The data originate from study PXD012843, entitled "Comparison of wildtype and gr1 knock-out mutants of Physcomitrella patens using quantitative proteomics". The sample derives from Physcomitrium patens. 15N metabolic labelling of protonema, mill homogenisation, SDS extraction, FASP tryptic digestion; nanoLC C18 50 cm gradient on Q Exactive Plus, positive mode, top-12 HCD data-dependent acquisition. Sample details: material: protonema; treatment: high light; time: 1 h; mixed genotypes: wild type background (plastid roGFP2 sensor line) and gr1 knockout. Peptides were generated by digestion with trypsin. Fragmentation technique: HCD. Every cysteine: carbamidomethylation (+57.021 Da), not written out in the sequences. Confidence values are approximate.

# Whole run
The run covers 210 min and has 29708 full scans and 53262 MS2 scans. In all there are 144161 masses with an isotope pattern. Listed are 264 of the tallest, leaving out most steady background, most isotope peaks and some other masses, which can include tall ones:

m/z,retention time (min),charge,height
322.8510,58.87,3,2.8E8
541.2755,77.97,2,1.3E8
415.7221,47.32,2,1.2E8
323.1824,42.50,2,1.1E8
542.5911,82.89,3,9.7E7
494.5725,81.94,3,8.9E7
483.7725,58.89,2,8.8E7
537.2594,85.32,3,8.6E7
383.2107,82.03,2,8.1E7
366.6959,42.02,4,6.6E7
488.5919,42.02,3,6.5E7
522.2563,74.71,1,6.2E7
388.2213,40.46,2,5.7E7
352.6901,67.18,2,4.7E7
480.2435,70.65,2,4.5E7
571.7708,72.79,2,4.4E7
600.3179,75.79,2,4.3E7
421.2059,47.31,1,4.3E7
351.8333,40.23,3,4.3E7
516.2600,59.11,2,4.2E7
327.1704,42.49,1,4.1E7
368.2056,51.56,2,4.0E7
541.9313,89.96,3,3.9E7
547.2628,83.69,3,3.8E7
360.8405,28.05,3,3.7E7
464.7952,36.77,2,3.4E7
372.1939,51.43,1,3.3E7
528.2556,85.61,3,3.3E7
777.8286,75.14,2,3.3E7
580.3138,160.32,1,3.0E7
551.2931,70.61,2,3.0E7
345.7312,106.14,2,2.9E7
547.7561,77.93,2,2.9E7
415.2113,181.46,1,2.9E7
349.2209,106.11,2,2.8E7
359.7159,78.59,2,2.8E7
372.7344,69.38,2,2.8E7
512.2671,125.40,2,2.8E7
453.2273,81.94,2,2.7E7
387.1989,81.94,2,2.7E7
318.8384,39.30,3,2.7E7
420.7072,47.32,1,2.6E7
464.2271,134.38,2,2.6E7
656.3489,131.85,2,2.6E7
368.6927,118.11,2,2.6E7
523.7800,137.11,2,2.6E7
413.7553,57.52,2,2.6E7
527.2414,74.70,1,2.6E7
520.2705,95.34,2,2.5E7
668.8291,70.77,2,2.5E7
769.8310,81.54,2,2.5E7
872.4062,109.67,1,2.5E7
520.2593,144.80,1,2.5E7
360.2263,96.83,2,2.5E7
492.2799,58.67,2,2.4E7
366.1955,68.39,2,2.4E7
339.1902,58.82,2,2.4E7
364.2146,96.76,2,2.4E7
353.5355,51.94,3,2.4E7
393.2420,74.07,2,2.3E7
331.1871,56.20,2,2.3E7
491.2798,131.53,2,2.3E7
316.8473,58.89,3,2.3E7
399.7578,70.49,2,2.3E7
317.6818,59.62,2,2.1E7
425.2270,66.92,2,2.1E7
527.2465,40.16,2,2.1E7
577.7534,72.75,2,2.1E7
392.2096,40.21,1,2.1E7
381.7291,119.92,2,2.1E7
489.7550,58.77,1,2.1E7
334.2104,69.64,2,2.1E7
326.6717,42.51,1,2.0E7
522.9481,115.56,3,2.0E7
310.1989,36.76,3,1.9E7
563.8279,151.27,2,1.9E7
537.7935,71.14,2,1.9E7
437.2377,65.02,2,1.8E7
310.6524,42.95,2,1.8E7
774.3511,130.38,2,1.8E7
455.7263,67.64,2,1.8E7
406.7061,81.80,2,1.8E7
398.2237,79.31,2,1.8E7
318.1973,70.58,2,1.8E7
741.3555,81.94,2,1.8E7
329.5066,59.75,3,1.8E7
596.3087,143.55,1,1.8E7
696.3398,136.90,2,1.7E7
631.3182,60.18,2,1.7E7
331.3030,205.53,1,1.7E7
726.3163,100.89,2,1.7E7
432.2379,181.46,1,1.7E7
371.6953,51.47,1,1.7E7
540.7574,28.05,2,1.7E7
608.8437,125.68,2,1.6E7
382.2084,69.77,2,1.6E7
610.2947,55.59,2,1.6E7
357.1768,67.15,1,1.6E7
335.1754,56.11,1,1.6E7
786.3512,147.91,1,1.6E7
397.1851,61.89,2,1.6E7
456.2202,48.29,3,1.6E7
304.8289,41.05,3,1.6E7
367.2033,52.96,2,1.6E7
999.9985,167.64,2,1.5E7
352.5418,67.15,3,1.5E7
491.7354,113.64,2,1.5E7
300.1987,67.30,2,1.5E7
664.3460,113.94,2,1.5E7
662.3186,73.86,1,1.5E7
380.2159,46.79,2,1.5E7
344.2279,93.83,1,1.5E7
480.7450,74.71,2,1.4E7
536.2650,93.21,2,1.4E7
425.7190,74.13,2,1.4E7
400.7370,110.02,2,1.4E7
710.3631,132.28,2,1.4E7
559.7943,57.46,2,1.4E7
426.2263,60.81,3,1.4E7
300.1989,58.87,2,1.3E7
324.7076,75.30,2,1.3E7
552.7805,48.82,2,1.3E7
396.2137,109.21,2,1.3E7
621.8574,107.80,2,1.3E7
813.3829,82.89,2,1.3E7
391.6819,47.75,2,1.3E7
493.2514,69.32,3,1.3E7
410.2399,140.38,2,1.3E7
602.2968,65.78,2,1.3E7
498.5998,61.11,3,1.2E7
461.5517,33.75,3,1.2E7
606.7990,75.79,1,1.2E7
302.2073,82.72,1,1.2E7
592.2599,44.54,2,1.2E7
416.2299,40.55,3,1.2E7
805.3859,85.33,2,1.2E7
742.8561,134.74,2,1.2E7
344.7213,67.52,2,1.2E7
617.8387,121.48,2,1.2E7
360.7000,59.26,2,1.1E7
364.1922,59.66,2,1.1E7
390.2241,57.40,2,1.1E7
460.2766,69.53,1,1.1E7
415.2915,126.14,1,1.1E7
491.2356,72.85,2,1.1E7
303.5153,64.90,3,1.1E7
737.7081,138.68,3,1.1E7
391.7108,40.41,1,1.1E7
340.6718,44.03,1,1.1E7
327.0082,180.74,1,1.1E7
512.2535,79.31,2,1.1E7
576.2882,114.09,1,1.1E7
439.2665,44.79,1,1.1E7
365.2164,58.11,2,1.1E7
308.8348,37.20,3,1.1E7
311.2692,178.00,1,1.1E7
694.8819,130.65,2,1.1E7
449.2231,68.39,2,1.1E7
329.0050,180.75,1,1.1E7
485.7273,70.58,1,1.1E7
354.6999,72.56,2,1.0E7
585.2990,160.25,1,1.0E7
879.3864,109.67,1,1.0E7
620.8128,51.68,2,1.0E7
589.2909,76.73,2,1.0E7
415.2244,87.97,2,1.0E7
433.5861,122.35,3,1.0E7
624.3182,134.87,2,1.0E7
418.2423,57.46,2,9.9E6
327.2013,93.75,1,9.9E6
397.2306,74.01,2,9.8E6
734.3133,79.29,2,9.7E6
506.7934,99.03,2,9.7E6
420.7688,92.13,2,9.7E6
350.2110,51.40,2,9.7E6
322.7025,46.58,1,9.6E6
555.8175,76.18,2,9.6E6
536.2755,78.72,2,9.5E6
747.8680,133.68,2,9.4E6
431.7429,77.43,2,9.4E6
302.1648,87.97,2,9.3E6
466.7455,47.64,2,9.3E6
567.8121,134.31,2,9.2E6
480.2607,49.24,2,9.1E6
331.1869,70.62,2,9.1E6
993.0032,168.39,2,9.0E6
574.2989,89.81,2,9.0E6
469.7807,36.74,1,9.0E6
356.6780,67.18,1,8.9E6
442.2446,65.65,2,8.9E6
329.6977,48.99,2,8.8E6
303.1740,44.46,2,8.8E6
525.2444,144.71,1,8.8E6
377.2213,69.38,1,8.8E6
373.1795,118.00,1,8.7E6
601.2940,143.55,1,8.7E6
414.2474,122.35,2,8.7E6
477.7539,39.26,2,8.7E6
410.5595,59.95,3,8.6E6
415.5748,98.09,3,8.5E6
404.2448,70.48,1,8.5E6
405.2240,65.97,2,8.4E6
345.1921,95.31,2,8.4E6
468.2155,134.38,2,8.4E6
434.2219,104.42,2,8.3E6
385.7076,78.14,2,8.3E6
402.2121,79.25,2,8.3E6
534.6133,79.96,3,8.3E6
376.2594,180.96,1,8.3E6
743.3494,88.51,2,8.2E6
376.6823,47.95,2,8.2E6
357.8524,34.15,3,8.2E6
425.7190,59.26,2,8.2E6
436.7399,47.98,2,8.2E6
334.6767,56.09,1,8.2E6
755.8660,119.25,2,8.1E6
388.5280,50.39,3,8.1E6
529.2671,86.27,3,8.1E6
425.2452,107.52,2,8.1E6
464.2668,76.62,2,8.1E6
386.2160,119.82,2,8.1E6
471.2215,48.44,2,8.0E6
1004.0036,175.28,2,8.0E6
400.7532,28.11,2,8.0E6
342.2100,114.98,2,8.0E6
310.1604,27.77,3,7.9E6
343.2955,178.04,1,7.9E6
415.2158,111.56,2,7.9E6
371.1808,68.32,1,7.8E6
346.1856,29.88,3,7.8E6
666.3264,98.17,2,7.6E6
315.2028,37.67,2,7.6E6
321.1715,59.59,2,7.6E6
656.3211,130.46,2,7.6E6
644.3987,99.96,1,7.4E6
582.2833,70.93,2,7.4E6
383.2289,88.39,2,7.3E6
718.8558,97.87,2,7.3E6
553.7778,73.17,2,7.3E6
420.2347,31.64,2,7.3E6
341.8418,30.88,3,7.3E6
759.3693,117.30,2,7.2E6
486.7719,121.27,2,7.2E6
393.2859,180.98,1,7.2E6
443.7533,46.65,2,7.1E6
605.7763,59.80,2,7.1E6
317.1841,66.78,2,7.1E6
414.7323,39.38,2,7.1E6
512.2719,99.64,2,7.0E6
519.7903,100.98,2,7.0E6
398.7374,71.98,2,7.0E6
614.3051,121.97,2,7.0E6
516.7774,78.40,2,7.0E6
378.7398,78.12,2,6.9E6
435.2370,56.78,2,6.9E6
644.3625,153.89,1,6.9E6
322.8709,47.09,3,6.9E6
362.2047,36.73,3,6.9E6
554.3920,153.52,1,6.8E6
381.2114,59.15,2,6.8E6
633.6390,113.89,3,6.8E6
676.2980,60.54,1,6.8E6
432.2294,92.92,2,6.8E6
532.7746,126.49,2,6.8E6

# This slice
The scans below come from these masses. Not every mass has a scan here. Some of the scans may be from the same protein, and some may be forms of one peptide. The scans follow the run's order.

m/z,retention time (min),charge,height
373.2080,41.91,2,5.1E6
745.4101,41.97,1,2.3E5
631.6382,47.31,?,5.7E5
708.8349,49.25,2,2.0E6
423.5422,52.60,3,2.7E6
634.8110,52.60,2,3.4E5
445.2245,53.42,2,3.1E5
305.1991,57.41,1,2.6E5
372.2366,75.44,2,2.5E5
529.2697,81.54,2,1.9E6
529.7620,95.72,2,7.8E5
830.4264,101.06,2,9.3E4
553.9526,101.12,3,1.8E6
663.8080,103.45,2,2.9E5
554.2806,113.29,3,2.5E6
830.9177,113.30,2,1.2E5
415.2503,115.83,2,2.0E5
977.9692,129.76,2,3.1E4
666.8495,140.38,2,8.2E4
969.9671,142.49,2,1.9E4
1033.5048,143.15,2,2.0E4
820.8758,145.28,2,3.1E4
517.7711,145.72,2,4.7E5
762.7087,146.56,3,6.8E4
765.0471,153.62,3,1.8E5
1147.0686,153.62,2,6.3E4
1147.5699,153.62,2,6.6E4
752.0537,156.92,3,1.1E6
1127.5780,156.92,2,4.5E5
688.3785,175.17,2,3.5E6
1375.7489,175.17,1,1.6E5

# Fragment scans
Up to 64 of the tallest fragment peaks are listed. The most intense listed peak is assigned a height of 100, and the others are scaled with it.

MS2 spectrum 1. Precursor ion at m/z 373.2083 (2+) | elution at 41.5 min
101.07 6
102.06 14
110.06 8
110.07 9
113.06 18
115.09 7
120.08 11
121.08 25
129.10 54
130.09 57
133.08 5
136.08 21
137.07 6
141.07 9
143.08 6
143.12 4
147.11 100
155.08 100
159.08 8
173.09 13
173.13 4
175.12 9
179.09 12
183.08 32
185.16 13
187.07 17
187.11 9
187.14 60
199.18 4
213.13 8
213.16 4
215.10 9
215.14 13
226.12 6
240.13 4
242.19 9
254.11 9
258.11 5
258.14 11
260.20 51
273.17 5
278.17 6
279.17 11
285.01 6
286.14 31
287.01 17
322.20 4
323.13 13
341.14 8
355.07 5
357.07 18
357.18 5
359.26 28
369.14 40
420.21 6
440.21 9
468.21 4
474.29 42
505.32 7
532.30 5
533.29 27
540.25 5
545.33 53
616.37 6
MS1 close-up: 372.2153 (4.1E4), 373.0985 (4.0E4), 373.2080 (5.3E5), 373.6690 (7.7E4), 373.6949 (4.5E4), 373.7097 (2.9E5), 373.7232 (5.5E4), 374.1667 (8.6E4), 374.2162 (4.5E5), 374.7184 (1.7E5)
Peak assignments: {"y1": 147.11, "y2": 260.20, "y3": 359.26, "y4": 474.29, "y5": 545.33, "y5++": 273.17, "y6": 616.37, "y1-H2O": 129.10, "y1-NH3": 130.09, "y2-H2O": 242.19, "b2-H2O": 183.08, "b3-H2O": 254.11, "b4-H2O": 369.14, "b5-H2O": 468.21, "a1": 102.06, "a2": 173.09, "int AA-CO": 115.09, "int AA": 143.08, "int AD-CO": 159.08, "int VI-CO": 185.16, "int AD": 187.07, "int DV-CO": 187.11, "int VI": 213.16, "int DV": 215.10, "int AAD": 258.11, "int ADV": 286.14, "int AADV": 357.18}
Interpretation: EAADVIK (confidence 0.99)

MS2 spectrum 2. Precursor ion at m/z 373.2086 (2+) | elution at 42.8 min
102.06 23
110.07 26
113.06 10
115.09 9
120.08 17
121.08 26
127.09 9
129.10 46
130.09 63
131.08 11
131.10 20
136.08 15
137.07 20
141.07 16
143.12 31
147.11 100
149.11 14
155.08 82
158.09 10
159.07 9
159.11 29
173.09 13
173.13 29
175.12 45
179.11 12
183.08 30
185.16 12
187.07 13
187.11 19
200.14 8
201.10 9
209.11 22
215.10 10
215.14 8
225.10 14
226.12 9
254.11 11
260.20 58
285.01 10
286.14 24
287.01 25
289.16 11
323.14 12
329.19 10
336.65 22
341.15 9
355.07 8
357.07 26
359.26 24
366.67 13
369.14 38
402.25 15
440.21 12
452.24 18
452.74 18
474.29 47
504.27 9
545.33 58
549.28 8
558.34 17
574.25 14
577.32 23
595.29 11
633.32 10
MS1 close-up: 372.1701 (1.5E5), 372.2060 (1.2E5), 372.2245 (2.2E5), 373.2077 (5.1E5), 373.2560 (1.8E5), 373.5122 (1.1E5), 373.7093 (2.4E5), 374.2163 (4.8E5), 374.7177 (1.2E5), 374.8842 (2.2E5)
The same precursor as scan 1. Recurring here: that scan's y1, y2, y3, y4 and y5.
Peak assignments: {"y1": 147.11, "y2": 260.20, "y3": 359.26, "y4": 474.29, "y5": 545.33, "y1-H2O": 129.10, "y1-NH3": 130.09, "b2-H2O": 183.08, "b3-H2O": 254.11, "b4-H2O": 369.14, "a1": 102.06, "a2": 173.09, "int ADV": 286.14}
Interpretation: EAADVIK (confidence 0.98)

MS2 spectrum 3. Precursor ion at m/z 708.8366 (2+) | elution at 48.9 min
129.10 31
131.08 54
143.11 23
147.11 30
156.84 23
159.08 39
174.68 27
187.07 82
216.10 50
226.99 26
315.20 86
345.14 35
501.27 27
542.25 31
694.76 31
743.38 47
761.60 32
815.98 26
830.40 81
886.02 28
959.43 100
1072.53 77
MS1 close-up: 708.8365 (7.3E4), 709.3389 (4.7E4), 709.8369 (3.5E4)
Peak assignments: {"y1": 147.11, "y3": 315.20, "y5": 501.27, "y9": 830.40, "y10": 959.43, "y11": 1072.53, "b2": 159.08, "b3": 216.10, "b4": 345.14, "y1-H2O": 129.10, "a2": 131.08, "int GE": 187.07}
Interpretation: SAGELESGNAGEPAK (confidence 0.99)

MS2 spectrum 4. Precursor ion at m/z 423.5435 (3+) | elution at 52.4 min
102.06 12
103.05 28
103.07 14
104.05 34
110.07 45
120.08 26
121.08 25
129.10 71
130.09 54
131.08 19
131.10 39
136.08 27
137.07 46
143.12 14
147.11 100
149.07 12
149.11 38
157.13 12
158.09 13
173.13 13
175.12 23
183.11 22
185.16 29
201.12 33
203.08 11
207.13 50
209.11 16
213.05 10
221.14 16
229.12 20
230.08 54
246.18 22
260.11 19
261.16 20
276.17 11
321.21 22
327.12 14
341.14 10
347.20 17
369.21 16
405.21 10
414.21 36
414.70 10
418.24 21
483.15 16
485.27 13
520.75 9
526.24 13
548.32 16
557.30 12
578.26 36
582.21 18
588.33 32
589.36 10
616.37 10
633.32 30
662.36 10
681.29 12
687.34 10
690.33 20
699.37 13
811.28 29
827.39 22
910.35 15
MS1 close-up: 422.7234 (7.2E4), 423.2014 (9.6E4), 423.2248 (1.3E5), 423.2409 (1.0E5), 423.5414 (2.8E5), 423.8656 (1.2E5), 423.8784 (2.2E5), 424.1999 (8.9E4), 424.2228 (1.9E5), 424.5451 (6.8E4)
Peak assignments: {"y1": 147.11, "y2": 246.18, "y3++": 173.13, "y6": 690.33, "y7": 827.39, "y9++": 520.75, "y10++": 578.26, "b2": 229.12, "y1-H2O": 129.10, "y1-NH3": 130.09, "a2": 201.12, "int HDDD": 483.15, "immonium H": 110.07}
Interpretation: LDNVHDDDVVK (confidence 0.99)

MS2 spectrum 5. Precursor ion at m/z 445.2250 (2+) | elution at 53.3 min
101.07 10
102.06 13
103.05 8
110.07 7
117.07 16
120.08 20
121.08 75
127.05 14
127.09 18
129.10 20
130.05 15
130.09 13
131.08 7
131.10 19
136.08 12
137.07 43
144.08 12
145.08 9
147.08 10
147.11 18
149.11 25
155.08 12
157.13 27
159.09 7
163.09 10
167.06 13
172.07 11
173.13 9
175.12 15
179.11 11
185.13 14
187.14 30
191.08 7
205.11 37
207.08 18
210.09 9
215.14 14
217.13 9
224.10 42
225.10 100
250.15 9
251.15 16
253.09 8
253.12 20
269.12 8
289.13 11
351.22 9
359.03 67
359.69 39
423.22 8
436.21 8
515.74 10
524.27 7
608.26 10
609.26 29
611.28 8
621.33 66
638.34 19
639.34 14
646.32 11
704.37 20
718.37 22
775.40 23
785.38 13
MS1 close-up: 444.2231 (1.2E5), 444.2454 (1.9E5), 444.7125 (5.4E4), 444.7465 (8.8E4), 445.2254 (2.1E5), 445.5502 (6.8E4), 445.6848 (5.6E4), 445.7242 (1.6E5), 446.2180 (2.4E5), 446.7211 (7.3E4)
Peak assignments: {"y1": 147.11, "y3": 423.22, "y4": 524.27, "y5": 621.33, "y6": 718.37, "y6++": 359.69, "y7": 775.40, "b2": 172.07, "b3": 269.12, "y1-H2O": 129.10, "y1-NH3": 130.09, "a2": 144.08, "precursor-H2O++": 436.21, "immonium E": 102.06, "immonium F": 120.08}
Interpretation: NGPPTFEK (confidence 0.99)

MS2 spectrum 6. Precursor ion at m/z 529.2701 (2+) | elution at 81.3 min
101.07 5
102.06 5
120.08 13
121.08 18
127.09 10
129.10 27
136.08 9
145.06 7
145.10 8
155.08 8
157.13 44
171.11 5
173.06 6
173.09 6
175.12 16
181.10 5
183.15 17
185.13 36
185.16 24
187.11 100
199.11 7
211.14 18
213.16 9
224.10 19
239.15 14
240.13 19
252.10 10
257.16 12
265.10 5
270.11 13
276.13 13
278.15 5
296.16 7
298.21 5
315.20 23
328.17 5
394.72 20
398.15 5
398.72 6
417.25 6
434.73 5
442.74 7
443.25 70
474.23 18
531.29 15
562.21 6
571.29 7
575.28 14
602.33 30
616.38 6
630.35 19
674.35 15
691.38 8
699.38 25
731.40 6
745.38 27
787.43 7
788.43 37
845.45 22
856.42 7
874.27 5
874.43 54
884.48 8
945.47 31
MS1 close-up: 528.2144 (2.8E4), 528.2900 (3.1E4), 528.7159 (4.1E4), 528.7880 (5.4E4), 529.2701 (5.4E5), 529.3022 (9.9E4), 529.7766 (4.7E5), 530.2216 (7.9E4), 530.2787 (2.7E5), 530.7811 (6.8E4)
Peak assignments: {"y2": 187.11, "y3": 315.20, "y6": 691.38, "y7": 788.43, "y7++": 394.72, "y8++": 443.25, "b2": 173.06, "b3": 270.11, "y6-NH3": 674.35, "y8-NH3++": 434.73, "b3-H2O": 252.10, "a2": 145.06, "int PPT-H2O": 278.15, "int PPT": 296.16, "int PTFQ": 474.23, "int PPTFQ": 571.29, "int PTFQK": 602.33, "int PPTFQK": 699.38, "immonium Q": 101.07, "immonium F": 120.08}
Interpretation: DGPPTFQKPA (confidence 0.98)

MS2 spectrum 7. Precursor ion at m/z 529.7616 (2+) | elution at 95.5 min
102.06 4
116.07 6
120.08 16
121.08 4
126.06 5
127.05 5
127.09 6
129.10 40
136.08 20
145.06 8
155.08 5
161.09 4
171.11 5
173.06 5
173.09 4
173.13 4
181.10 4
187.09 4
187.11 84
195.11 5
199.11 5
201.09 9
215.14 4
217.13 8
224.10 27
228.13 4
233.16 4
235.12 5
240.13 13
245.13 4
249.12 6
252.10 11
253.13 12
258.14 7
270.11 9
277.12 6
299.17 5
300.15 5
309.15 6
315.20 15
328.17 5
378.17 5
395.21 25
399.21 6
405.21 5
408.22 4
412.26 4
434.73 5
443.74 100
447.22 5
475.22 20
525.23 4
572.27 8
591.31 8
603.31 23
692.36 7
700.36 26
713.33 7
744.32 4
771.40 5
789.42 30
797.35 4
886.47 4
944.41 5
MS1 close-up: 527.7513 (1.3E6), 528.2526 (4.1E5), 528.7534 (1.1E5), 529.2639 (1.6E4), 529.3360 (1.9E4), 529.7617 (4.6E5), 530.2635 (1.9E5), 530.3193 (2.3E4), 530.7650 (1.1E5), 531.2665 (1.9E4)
Peak assignments: {"y2": 187.11, "y3": 315.20, "y5": 591.31, "y6": 692.36, "y7": 789.42, "y7++": 395.21, "y8": 886.47, "y8++": 443.74, "b2": 173.06, "b3": 270.11, "b7": 744.32, "y7-H2O": 771.40, "y8-H2O++": 434.73, "b3-H2O": 252.10, "a2": 145.06, "int GP-CO": 127.09, "int GP": 155.08, "int PT-CO": 171.11, "int PT-H2O": 181.10, "int PP": 195.11, "int PT": 199.11, "int EK-H2O": 240.13, "int TF": 249.12, "int EK": 258.14, "int FE": 277.12, "int TFE": 378.17, "int FEK": 405.21, "int PTFE": 475.22, "int PPTFE": 572.27, "int PTFEK": 603.31, "int PPTFEK": 700.36, "immonium E": 102.06, "immonium F": 120.08}
Interpretation: DGPPTFEKPA (confidence 0.99)

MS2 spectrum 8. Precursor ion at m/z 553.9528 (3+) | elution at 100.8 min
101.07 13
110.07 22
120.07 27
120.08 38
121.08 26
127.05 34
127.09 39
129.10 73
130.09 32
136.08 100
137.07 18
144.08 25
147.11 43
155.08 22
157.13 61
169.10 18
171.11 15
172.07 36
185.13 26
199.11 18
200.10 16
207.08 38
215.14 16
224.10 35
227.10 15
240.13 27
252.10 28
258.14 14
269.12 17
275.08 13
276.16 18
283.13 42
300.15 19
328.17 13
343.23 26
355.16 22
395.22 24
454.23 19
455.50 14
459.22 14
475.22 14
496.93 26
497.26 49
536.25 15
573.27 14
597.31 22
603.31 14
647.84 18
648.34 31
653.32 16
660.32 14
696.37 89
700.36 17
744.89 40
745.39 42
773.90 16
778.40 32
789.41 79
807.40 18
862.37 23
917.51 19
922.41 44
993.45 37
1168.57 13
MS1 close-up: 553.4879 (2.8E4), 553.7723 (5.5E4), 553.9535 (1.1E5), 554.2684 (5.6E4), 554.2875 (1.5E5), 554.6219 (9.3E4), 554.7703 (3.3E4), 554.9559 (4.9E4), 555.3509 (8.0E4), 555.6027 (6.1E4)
Compared with scan 5, the neutral mass is about 770.40 Da heavier. Recurring here: scan 5's b2, b3 and y1. Shifted by that mass, divided by the ion's charge: scan 5's y6++ to 744.89 (y13++ here).
Peak assignments: {"y1": 147.11, "y2": 276.16, "y7": 789.41, "y7++": 395.22, "y8": 917.51, "y10++": 597.31, "y11++": 647.84, "y12++": 696.37, "y13++": 744.89, "y13+++": 496.93, "b2": 172.07, "b3": 269.12, "y1-H2O": 129.10, "y1-NH3": 130.09, "y2-H2O": 258.14, "y5-H2O": 603.31, "b3-NH3": 252.10, "a2": 144.08, "int PTFE": 475.22, "int PPTFEK": 700.36, "immonium F": 120.08, "y13++ M+1": 745.39}
Interpretation: NGPPTFEKPAMTIEK (confidence 0.99)
Further peaks fit a co-eluting peptide: LADFSDDPVK/2 at m/z 553.77, with b2 185.13, b3 300.15, y3 343.23, y6 660.32, y8 922.41, y9 993.45

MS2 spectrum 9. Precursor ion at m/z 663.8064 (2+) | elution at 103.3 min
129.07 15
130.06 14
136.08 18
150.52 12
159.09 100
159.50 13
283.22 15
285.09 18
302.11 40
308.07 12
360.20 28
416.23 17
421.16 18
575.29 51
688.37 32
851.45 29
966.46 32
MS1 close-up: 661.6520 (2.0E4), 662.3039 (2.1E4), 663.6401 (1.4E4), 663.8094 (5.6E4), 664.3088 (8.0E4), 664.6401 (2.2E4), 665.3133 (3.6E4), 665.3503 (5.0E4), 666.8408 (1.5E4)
Peak assignments: {"y3": 360.20, "y5": 575.29, "y6": 688.37, "y7": 851.45, "y8": 966.46, "int WD": 302.11, "immonium Y": 136.08, "immonium W": 159.09}
Interpretation: SSWDYISQGQR (confidence 0.99)

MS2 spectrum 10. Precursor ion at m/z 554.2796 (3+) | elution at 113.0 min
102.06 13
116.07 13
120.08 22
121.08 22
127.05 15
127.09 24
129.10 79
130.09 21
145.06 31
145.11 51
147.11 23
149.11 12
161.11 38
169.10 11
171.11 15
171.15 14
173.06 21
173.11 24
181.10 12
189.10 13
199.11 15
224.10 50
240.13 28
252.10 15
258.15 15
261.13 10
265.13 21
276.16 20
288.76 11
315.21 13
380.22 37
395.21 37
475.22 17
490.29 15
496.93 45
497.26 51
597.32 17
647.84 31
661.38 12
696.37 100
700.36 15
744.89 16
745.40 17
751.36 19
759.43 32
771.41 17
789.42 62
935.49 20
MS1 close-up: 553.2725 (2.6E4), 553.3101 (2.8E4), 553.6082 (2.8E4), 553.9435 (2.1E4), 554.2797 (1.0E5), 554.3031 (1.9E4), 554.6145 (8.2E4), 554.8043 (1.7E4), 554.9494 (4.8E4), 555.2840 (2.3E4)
Compared with scan 7, this peptide measures about 602.31 Da heavier. The peaks in common include scan 7's b2. Moved by the same mass, divided by the ion's charge: that scan's y2 to 789.42 (y7 here), y7++ to 696.37 (y12++ here), y8++ to 744.89 (y13++ here).
Peak assignments: {"y1": 147.11, "y2": 276.16, "y4": 490.29, "y7": 789.42, "y7++": 395.21, "y10++": 597.32, "y11++": 647.84, "y12++": 696.37, "y13++": 744.89, "y13+++": 496.93, "b2": 173.06, "y1-H2O": 129.10, "y1-NH3": 130.09, "y2-H2O": 258.15, "y7-H2O": 771.41, "b3-H2O": 252.10, "a2": 145.06, "int PTFE": 475.22, "immonium E": 102.06, "immonium F": 120.08, "y13+++ M+1": 497.26}
Interpretation: DGPPTFEKPAMTIEK (confidence 0.99)

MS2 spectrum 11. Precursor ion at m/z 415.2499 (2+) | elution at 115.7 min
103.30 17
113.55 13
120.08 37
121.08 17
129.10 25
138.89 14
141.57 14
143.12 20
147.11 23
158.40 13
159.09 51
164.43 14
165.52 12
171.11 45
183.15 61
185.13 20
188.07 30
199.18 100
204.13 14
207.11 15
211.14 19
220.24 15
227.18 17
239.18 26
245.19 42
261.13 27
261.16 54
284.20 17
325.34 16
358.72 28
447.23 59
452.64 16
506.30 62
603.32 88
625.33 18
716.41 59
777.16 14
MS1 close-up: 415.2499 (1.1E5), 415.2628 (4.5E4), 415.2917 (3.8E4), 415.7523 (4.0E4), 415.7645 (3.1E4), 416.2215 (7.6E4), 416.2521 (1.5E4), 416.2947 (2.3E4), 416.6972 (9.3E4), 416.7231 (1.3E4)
Peak assignments: {"y1": 147.11, "y2": 204.13, "y3": 261.16, "y4": 447.23, "y6": 603.32, "y7": 716.41, "b2": 227.18, "b3": 284.20, "y1-H2O": 129.10, "a2": 199.18, "int LG-CO": 143.12, "int LG": 171.11, "immonium W": 159.09}
Interpretation: ILGVWGGK (confidence 0.99)

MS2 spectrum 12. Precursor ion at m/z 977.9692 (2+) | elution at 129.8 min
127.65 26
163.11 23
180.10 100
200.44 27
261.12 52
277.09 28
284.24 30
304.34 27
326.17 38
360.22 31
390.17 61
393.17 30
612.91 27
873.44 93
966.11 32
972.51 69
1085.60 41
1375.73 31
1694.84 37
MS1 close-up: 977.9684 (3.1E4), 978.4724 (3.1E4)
Peak assignments: {"y3": 360.22, "y7": 873.44, "y8": 972.51, "y9": 1085.60, "y14": 1694.84, "b2": 261.12, "b3": 390.17, "b3-CH4SO": 326.17, "int M(ox)E": 277.09}
Interpretation: LM(ox)EYGEMLVQEQQNVK (confidence 0.90)

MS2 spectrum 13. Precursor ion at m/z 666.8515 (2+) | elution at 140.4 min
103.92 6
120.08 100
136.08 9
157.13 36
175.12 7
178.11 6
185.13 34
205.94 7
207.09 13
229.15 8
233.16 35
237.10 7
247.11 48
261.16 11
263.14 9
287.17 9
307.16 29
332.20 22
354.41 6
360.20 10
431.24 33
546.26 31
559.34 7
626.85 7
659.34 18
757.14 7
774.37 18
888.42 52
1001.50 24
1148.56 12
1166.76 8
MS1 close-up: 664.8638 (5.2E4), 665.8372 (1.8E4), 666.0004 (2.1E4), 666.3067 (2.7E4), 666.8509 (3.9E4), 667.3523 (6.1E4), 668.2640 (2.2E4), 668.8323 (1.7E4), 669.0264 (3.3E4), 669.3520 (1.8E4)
Peak assignments: {"y1": 175.12, "y4": 360.20, "y5": 431.24, "y6": 546.26, "y7": 659.34, "y8": 774.37, "y9": 888.42, "y10": 1001.50, "y11": 1148.56, "b2": 185.13, "b3": 332.20, "a2": 157.13, "int LF-CO": 233.16, "int LF": 261.16, "immonium F": 120.08}
Interpretation: ALFINDLDAGAGR (confidence 0.99)

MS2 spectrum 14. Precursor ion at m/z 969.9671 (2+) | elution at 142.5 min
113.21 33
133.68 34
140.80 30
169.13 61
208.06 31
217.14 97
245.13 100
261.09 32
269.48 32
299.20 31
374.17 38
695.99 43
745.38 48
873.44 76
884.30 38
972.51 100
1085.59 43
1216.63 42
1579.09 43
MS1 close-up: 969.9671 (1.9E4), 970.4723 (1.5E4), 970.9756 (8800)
Compared with scan 12, this peptide measures about 16.00 Da lighter. The peaks in common include that scan's y7, y8 and y9. Moved by the same mass: scan 12's b3 to 374.17.
Peak assignments: {"y6": 745.38, "y7": 873.44, "y8": 972.51, "y9": 1085.59, "y10": 1216.63, "b2": 245.13, "b3": 374.17, "a2": 217.14, "int ME": 261.09}
Interpretation: LMEYGEMLVQEQQNVK (confidence 0.90)

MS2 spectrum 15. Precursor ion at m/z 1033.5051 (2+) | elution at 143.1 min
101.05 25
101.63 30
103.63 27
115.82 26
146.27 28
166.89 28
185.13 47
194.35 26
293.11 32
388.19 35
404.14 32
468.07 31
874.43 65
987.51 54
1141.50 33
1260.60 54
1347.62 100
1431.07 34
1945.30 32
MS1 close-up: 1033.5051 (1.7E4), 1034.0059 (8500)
Peak assignments: {"y9": 874.43, "y10": 987.51, "y13": 1260.60, "y14": 1347.62, "b2": 185.13, "int EY": 293.11}
Interpretation: LAEEYLSSDALGDANADAIK (confidence 0.90)

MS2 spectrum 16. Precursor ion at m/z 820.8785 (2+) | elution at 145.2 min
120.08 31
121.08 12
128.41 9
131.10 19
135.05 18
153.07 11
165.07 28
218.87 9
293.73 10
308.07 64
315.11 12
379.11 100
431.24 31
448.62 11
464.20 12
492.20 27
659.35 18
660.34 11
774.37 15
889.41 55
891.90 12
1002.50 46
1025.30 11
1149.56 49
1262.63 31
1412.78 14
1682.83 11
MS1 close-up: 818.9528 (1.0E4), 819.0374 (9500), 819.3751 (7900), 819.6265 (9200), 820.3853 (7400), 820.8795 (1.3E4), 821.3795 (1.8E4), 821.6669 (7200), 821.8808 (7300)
Relative to scan 13, the neutral mass is about 308.05 Da heavier. Recurring here: that scan's y5, y7 and y8.
Peak assignments: {"y5": 431.24, "y7": 659.35, "y8": 774.37, "y9": 889.41, "y10": 1002.50, "y11": 1149.56, "y12": 1262.63, "b2": 308.07, "b3": 379.11, "b4": 492.20, "b3-CH4SO": 315.11, "a4": 464.20, "immonium F": 120.08}
Interpretation: M(ox)CALFIN(deam)DLDAGAGR (confidence 0.99)

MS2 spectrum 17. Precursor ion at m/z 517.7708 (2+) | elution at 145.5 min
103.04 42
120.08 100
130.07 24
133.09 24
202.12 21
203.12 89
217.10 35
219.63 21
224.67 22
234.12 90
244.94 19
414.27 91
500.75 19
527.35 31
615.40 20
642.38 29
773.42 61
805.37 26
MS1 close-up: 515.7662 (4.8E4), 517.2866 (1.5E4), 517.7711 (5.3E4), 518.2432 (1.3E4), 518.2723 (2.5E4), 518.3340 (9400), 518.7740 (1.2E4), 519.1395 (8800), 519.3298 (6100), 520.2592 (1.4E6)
Peak assignments: {"y4": 414.27, "y5": 527.35, "y6": 642.38, "y7": 773.42, "a2": 234.12, "immonium F": 120.08}
Interpretation: NFMDLPGIK (confidence 0.99)

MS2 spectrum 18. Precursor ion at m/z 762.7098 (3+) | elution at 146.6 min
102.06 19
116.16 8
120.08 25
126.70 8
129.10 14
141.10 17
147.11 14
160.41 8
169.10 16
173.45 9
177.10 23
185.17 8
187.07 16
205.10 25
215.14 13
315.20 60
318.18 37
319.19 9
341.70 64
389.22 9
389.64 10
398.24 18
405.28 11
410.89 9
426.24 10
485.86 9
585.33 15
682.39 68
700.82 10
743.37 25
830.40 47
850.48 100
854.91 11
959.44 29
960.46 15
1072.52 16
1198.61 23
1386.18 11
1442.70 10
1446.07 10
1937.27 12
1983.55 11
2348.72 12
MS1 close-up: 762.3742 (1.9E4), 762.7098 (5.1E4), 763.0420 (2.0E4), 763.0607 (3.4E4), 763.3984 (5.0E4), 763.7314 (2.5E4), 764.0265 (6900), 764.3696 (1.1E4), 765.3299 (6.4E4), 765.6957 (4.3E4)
Against scan 3, this peptide measures about 869.45 Da heavier. Recurring here: that scan's y1, y3, y9, y10 and y11.
Peak assignments: {"y1": 147.11, "y3": 315.20, "y8": 743.37, "y9": 830.40, "y10": 959.44, "y11": 1072.52, "b4": 398.24, "y1-H2O": 129.10, "y4-H2O": 426.24, "immonium E": 102.06}
Interpretation: LGINPIMMSAGELESGNAGEPAK (confidence 0.90)

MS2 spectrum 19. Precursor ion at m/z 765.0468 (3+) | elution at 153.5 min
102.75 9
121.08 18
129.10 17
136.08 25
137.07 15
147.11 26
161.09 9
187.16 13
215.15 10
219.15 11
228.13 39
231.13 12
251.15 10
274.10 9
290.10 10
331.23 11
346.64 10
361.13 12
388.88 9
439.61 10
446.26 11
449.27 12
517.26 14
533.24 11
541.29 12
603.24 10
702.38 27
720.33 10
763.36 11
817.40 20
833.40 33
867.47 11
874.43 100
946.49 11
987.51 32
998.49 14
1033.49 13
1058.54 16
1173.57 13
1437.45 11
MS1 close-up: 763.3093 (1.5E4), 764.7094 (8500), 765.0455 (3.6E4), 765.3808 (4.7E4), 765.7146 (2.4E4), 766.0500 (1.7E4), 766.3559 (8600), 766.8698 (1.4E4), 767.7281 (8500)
Peak assignments: {"y1": 147.11, "y3": 331.23, "y4": 446.26, "y7": 702.38, "y8": 817.40, "y9": 874.43, "y10": 987.51, "y11": 1058.54, "y12": 1173.57, "y20++": 1033.49, "b2": 228.13, "b5": 541.29, "b7": 833.40, "b8": 946.49, "y1-H2O": 129.10, "int SDA": 274.10, "int SSD": 290.10, "int SSDA": 361.13, "immonium Y": 136.08}
Interpretation: VQLAEEYLSSDALGDANADAIK (confidence 0.99)

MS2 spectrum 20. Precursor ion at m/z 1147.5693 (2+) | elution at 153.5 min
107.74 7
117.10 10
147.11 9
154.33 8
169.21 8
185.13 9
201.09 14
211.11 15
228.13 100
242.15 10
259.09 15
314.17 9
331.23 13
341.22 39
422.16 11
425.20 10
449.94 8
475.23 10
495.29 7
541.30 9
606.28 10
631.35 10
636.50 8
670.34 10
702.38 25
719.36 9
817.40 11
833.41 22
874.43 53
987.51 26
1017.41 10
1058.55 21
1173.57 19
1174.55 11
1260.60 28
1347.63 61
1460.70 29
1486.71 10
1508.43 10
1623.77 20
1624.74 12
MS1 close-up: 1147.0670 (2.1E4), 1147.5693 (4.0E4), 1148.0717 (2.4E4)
Peak assignments: {"y1": 147.11, "y3": 331.23, "y6": 631.35, "y7": 702.38, "y8": 817.40, "y9": 874.43, "y10": 987.51, "y11": 1058.55, "y12": 1173.57, "y13": 1260.60, "y14": 1347.63, "y15": 1460.70, "y16": 1623.77, "b2": 228.13, "b3": 341.22, "b5": 541.30, "b6": 670.34, "b7": 833.41, "b2-NH3": 211.11, "int LA": 185.13, "int AE": 201.09, "int QL": 242.15, "int EE": 259.09, "int EEY": 422.16}
Interpretation: VQLAEEYLSSDALGDANADAIK picked at isotope +1 (confidence 0.99)

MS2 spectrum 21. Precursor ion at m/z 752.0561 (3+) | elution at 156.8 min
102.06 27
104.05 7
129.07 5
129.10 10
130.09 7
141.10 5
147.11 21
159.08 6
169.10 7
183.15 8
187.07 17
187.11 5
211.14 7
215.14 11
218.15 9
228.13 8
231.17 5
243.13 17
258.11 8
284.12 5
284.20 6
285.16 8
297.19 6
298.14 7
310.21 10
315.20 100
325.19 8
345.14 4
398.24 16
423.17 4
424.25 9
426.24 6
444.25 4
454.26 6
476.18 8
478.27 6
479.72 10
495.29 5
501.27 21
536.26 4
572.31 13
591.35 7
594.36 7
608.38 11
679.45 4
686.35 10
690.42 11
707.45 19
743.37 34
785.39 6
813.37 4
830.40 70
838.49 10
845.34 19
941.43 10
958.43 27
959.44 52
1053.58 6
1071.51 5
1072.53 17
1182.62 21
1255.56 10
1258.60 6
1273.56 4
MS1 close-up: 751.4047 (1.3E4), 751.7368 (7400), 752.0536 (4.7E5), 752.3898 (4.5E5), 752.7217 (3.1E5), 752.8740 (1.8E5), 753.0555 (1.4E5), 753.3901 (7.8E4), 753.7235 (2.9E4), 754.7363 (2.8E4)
Compared with scan 3, this peptide measures about 837.49 Da heavier. The peaks in common include that scan's y1, y3, y5, y9, y10 and y11. Moved by the same mass: that scan's b3 to 1053.58 (b11 here), b4 to 1182.62 (b12 here).
Peak assignments: {"y1": 147.11, "y2": 218.15, "y3": 315.20, "y4": 444.25, "y5": 501.27, "y6": 572.31, "y7": 686.35, "y8": 743.37, "y9": 830.40, "y10": 959.44, "y11": 1072.53, "y13": 1258.60, "b3": 284.20, "b4": 398.24, "b5": 495.29, "b6": 608.38, "b7": 707.45, "b8": 838.49, "b11": 1053.58, "b12": 1182.62, "y1-H2O": 129.10, "y1-NH3": 130.09, "y3-H2O": 297.19, "y4-H2O": 426.24, "y9-NH3": 813.37, "y10-H2O": 941.43, "b5-NH3": 478.27, "b6-NH3": 591.35, "b7-NH3": 690.42, "a7": 679.45, "int AG": 129.07, "int PA-CO": 141.10, "int SA": 159.08, "int PA": 169.10, "int PI-CO": 183.15, "int GE": 187.07, "int PI": 211.14, "int EL-CO": 215.14, "int IN": 228.13, "int EL": 243.13, "int AGE": 258.11, "int GEP": 284.12, "int GIN": 285.16, "int EPA": 298.14, "int PIV": 310.21, "int INP": 325.19, "int SAGE": 345.14, "int NPIV": 424.25, "immonium E": 102.06, "immonium M": 104.05}
Interpretation: LGINPIVMSAGELESGNAGEPAK (confidence 0.99)

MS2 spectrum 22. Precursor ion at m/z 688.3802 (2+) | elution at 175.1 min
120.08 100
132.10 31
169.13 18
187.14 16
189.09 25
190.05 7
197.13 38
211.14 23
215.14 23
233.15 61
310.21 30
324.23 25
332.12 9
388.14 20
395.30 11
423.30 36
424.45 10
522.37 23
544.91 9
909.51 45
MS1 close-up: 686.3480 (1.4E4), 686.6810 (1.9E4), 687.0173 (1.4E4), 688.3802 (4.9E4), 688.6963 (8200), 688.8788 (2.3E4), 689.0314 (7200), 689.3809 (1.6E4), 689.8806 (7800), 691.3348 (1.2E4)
Peak assignments: {"y1": 132.10, "y2": 233.15, "b2": 197.13, "b3": 310.21, "b4": 423.30, "b5": 522.37, "b9": 909.51, "y2-H2O": 215.14, "a2": 169.13, "a4": 395.30, "int ST": 189.09, "int PI": 211.14, "int PII": 324.23, "int TGND": 388.14, "immonium F": 120.08}
Interpretation: VPIIVTGNDFSTL (confidence 0.90); or VPIIVTGNDFSTI (confidence 0.10)
The sequence fits with Ile and with Leu.

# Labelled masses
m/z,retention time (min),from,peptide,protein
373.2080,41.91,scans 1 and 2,EAADVIK,"Ribulose bisphosphate carboxylase/oxygenase activase, chloroplastic (A9TBP0)"
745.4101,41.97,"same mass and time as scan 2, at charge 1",EAADVIK,"Ribulose bisphosphate carboxylase/oxygenase activase, chloroplastic (A9TBP0)"
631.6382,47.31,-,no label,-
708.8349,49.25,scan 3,SAGELESGNAGEPAK,"Ribulose bisphosphate carboxylase/oxygenase activase, chloroplastic (A9TBP0)"
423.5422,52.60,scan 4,LDNVHDDDVVK,"a variant or close relative of Ribulose bisphosphate carboxylase/oxygenase activase, chloroplastic (A9TBP0)"
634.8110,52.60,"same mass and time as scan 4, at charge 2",LDNVHDDDVVK,"a variant or close relative of Ribulose bisphosphate carboxylase/oxygenase activase, chloroplastic (A9TBP0)"
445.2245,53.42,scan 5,NGPPTFEK,"Ribulose bisphosphate carboxylase/oxygenase activase, chloroplastic (A9TBP0)"
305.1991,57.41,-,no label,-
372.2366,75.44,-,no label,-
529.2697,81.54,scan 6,DGPPTFQKPA,"a variant or close relative of Ribulose bisphosphate carboxylase/oxygenase activase, chloroplastic (A9TBP0)"
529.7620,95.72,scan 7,DGPPTFEKPA,"Ribulose bisphosphate carboxylase/oxygenase activase, chloroplastic (A9TBP0) (or a close relative)"
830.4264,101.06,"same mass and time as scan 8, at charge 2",NGPPTFEKPAMTIEK,"Ribulose bisphosphate carboxylase/oxygenase activase, chloroplastic (A9TBP0)"
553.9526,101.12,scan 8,NGPPTFEKPAMTIEK,"Ribulose bisphosphate carboxylase/oxygenase activase, chloroplastic (A9TBP0)"
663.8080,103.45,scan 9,SSWDYISQGQR,"a variant or close relative of Ribulose bisphosphate carboxylase/oxygenase activase, chloroplastic (A9TBP0)"
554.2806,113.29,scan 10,DGPPTFEKPAMTIEK,"Ribulose bisphosphate carboxylase/oxygenase activase, chloroplastic (A9TBP0) (or a close relative)"
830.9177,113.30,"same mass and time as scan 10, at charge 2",DGPPTFEKPAMTIEK,"Ribulose bisphosphate carboxylase/oxygenase activase, chloroplastic (A9TBP0) (or a close relative)"
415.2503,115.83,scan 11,ILGVWGGK,"a variant or close relative of Ribulose bisphosphate carboxylase/oxygenase activase, chloroplastic (A9TBP0)"
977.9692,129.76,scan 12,LM(ox)EYGEMLVQEQQNVK,"Ribulose bisphosphate carboxylase/oxygenase activase, chloroplastic (A9TBP0)"
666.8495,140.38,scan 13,ALFINDLDAGAGR,"Ribulose bisphosphate carboxylase/oxygenase activase, chloroplastic (A9TBP0)"
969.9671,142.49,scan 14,LMEYGEMLVQEQQNVK,"Ribulose bisphosphate carboxylase/oxygenase activase, chloroplastic (A9TBP0)"
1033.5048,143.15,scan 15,LAEEYLSSDALGDANADAIK,"a variant or close relative of Ribulose bisphosphate carboxylase/oxygenase activase, chloroplastic (A9TBP0)"
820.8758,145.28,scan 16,M(ox)CALFIN(deam)DLDAGAGR,"Ribulose bisphosphate carboxylase/oxygenase activase, chloroplastic (A9TBP0)"
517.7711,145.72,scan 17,NFMDLPGIK,"Ribulose bisphosphate carboxylase/oxygenase activase, chloroplastic (A9TBP0) (or a close relative)"
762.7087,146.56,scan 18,LGINPIMMSAGELESGNAGEPAK,"a variant or close relative of Ribulose bisphosphate carboxylase/oxygenase activase, chloroplastic (A9TBP0)"
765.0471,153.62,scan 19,VQLAEEYLSSDALGDANADAIK,"a variant or close relative of Ribulose bisphosphate carboxylase/oxygenase activase, chloroplastic (A9TBP0)"
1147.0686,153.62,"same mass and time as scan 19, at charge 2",VQLAEEYLSSDALGDANADAIK,"a variant or close relative of Ribulose bisphosphate carboxylase/oxygenase activase, chloroplastic (A9TBP0)"
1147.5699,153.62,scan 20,VQLAEEYLSSDALGDANADAIK picked at isotope +1,"a variant or close relative of Ribulose bisphosphate carboxylase/oxygenase activase, chloroplastic (A9TBP0)"
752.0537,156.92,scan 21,LGINPIVMSAGELESGNAGEPAK,"Ribulose bisphosphate carboxylase/oxygenase activase, chloroplastic (A9TBP0)"
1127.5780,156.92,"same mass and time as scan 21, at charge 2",LGINPIVMSAGELESGNAGEPAK,"Ribulose bisphosphate carboxylase/oxygenase activase, chloroplastic (A9TBP0)"
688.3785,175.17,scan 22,VPIIVTGNDFSTL,"Ribulose bisphosphate carboxylase/oxygenase activase, chloroplastic (A9TBP0)"
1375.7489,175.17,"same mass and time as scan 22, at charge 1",VPIIVTGNDFSTL,"Ribulose bisphosphate carboxylase/oxygenase activase, chloroplastic (A9TBP0)"

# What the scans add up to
- Scans 1, 2, 3, 4, 5, 6, 7, 8, 9, 10, 11, 12, 13, 14, 15, 16, 17, 18, 19, 20, 21 and 22: 19 peptides of Ribulose bisphosphate carboxylase/oxygenase activase, chloroplastic (LOC112286590, A9TBP0) or of its close relatives.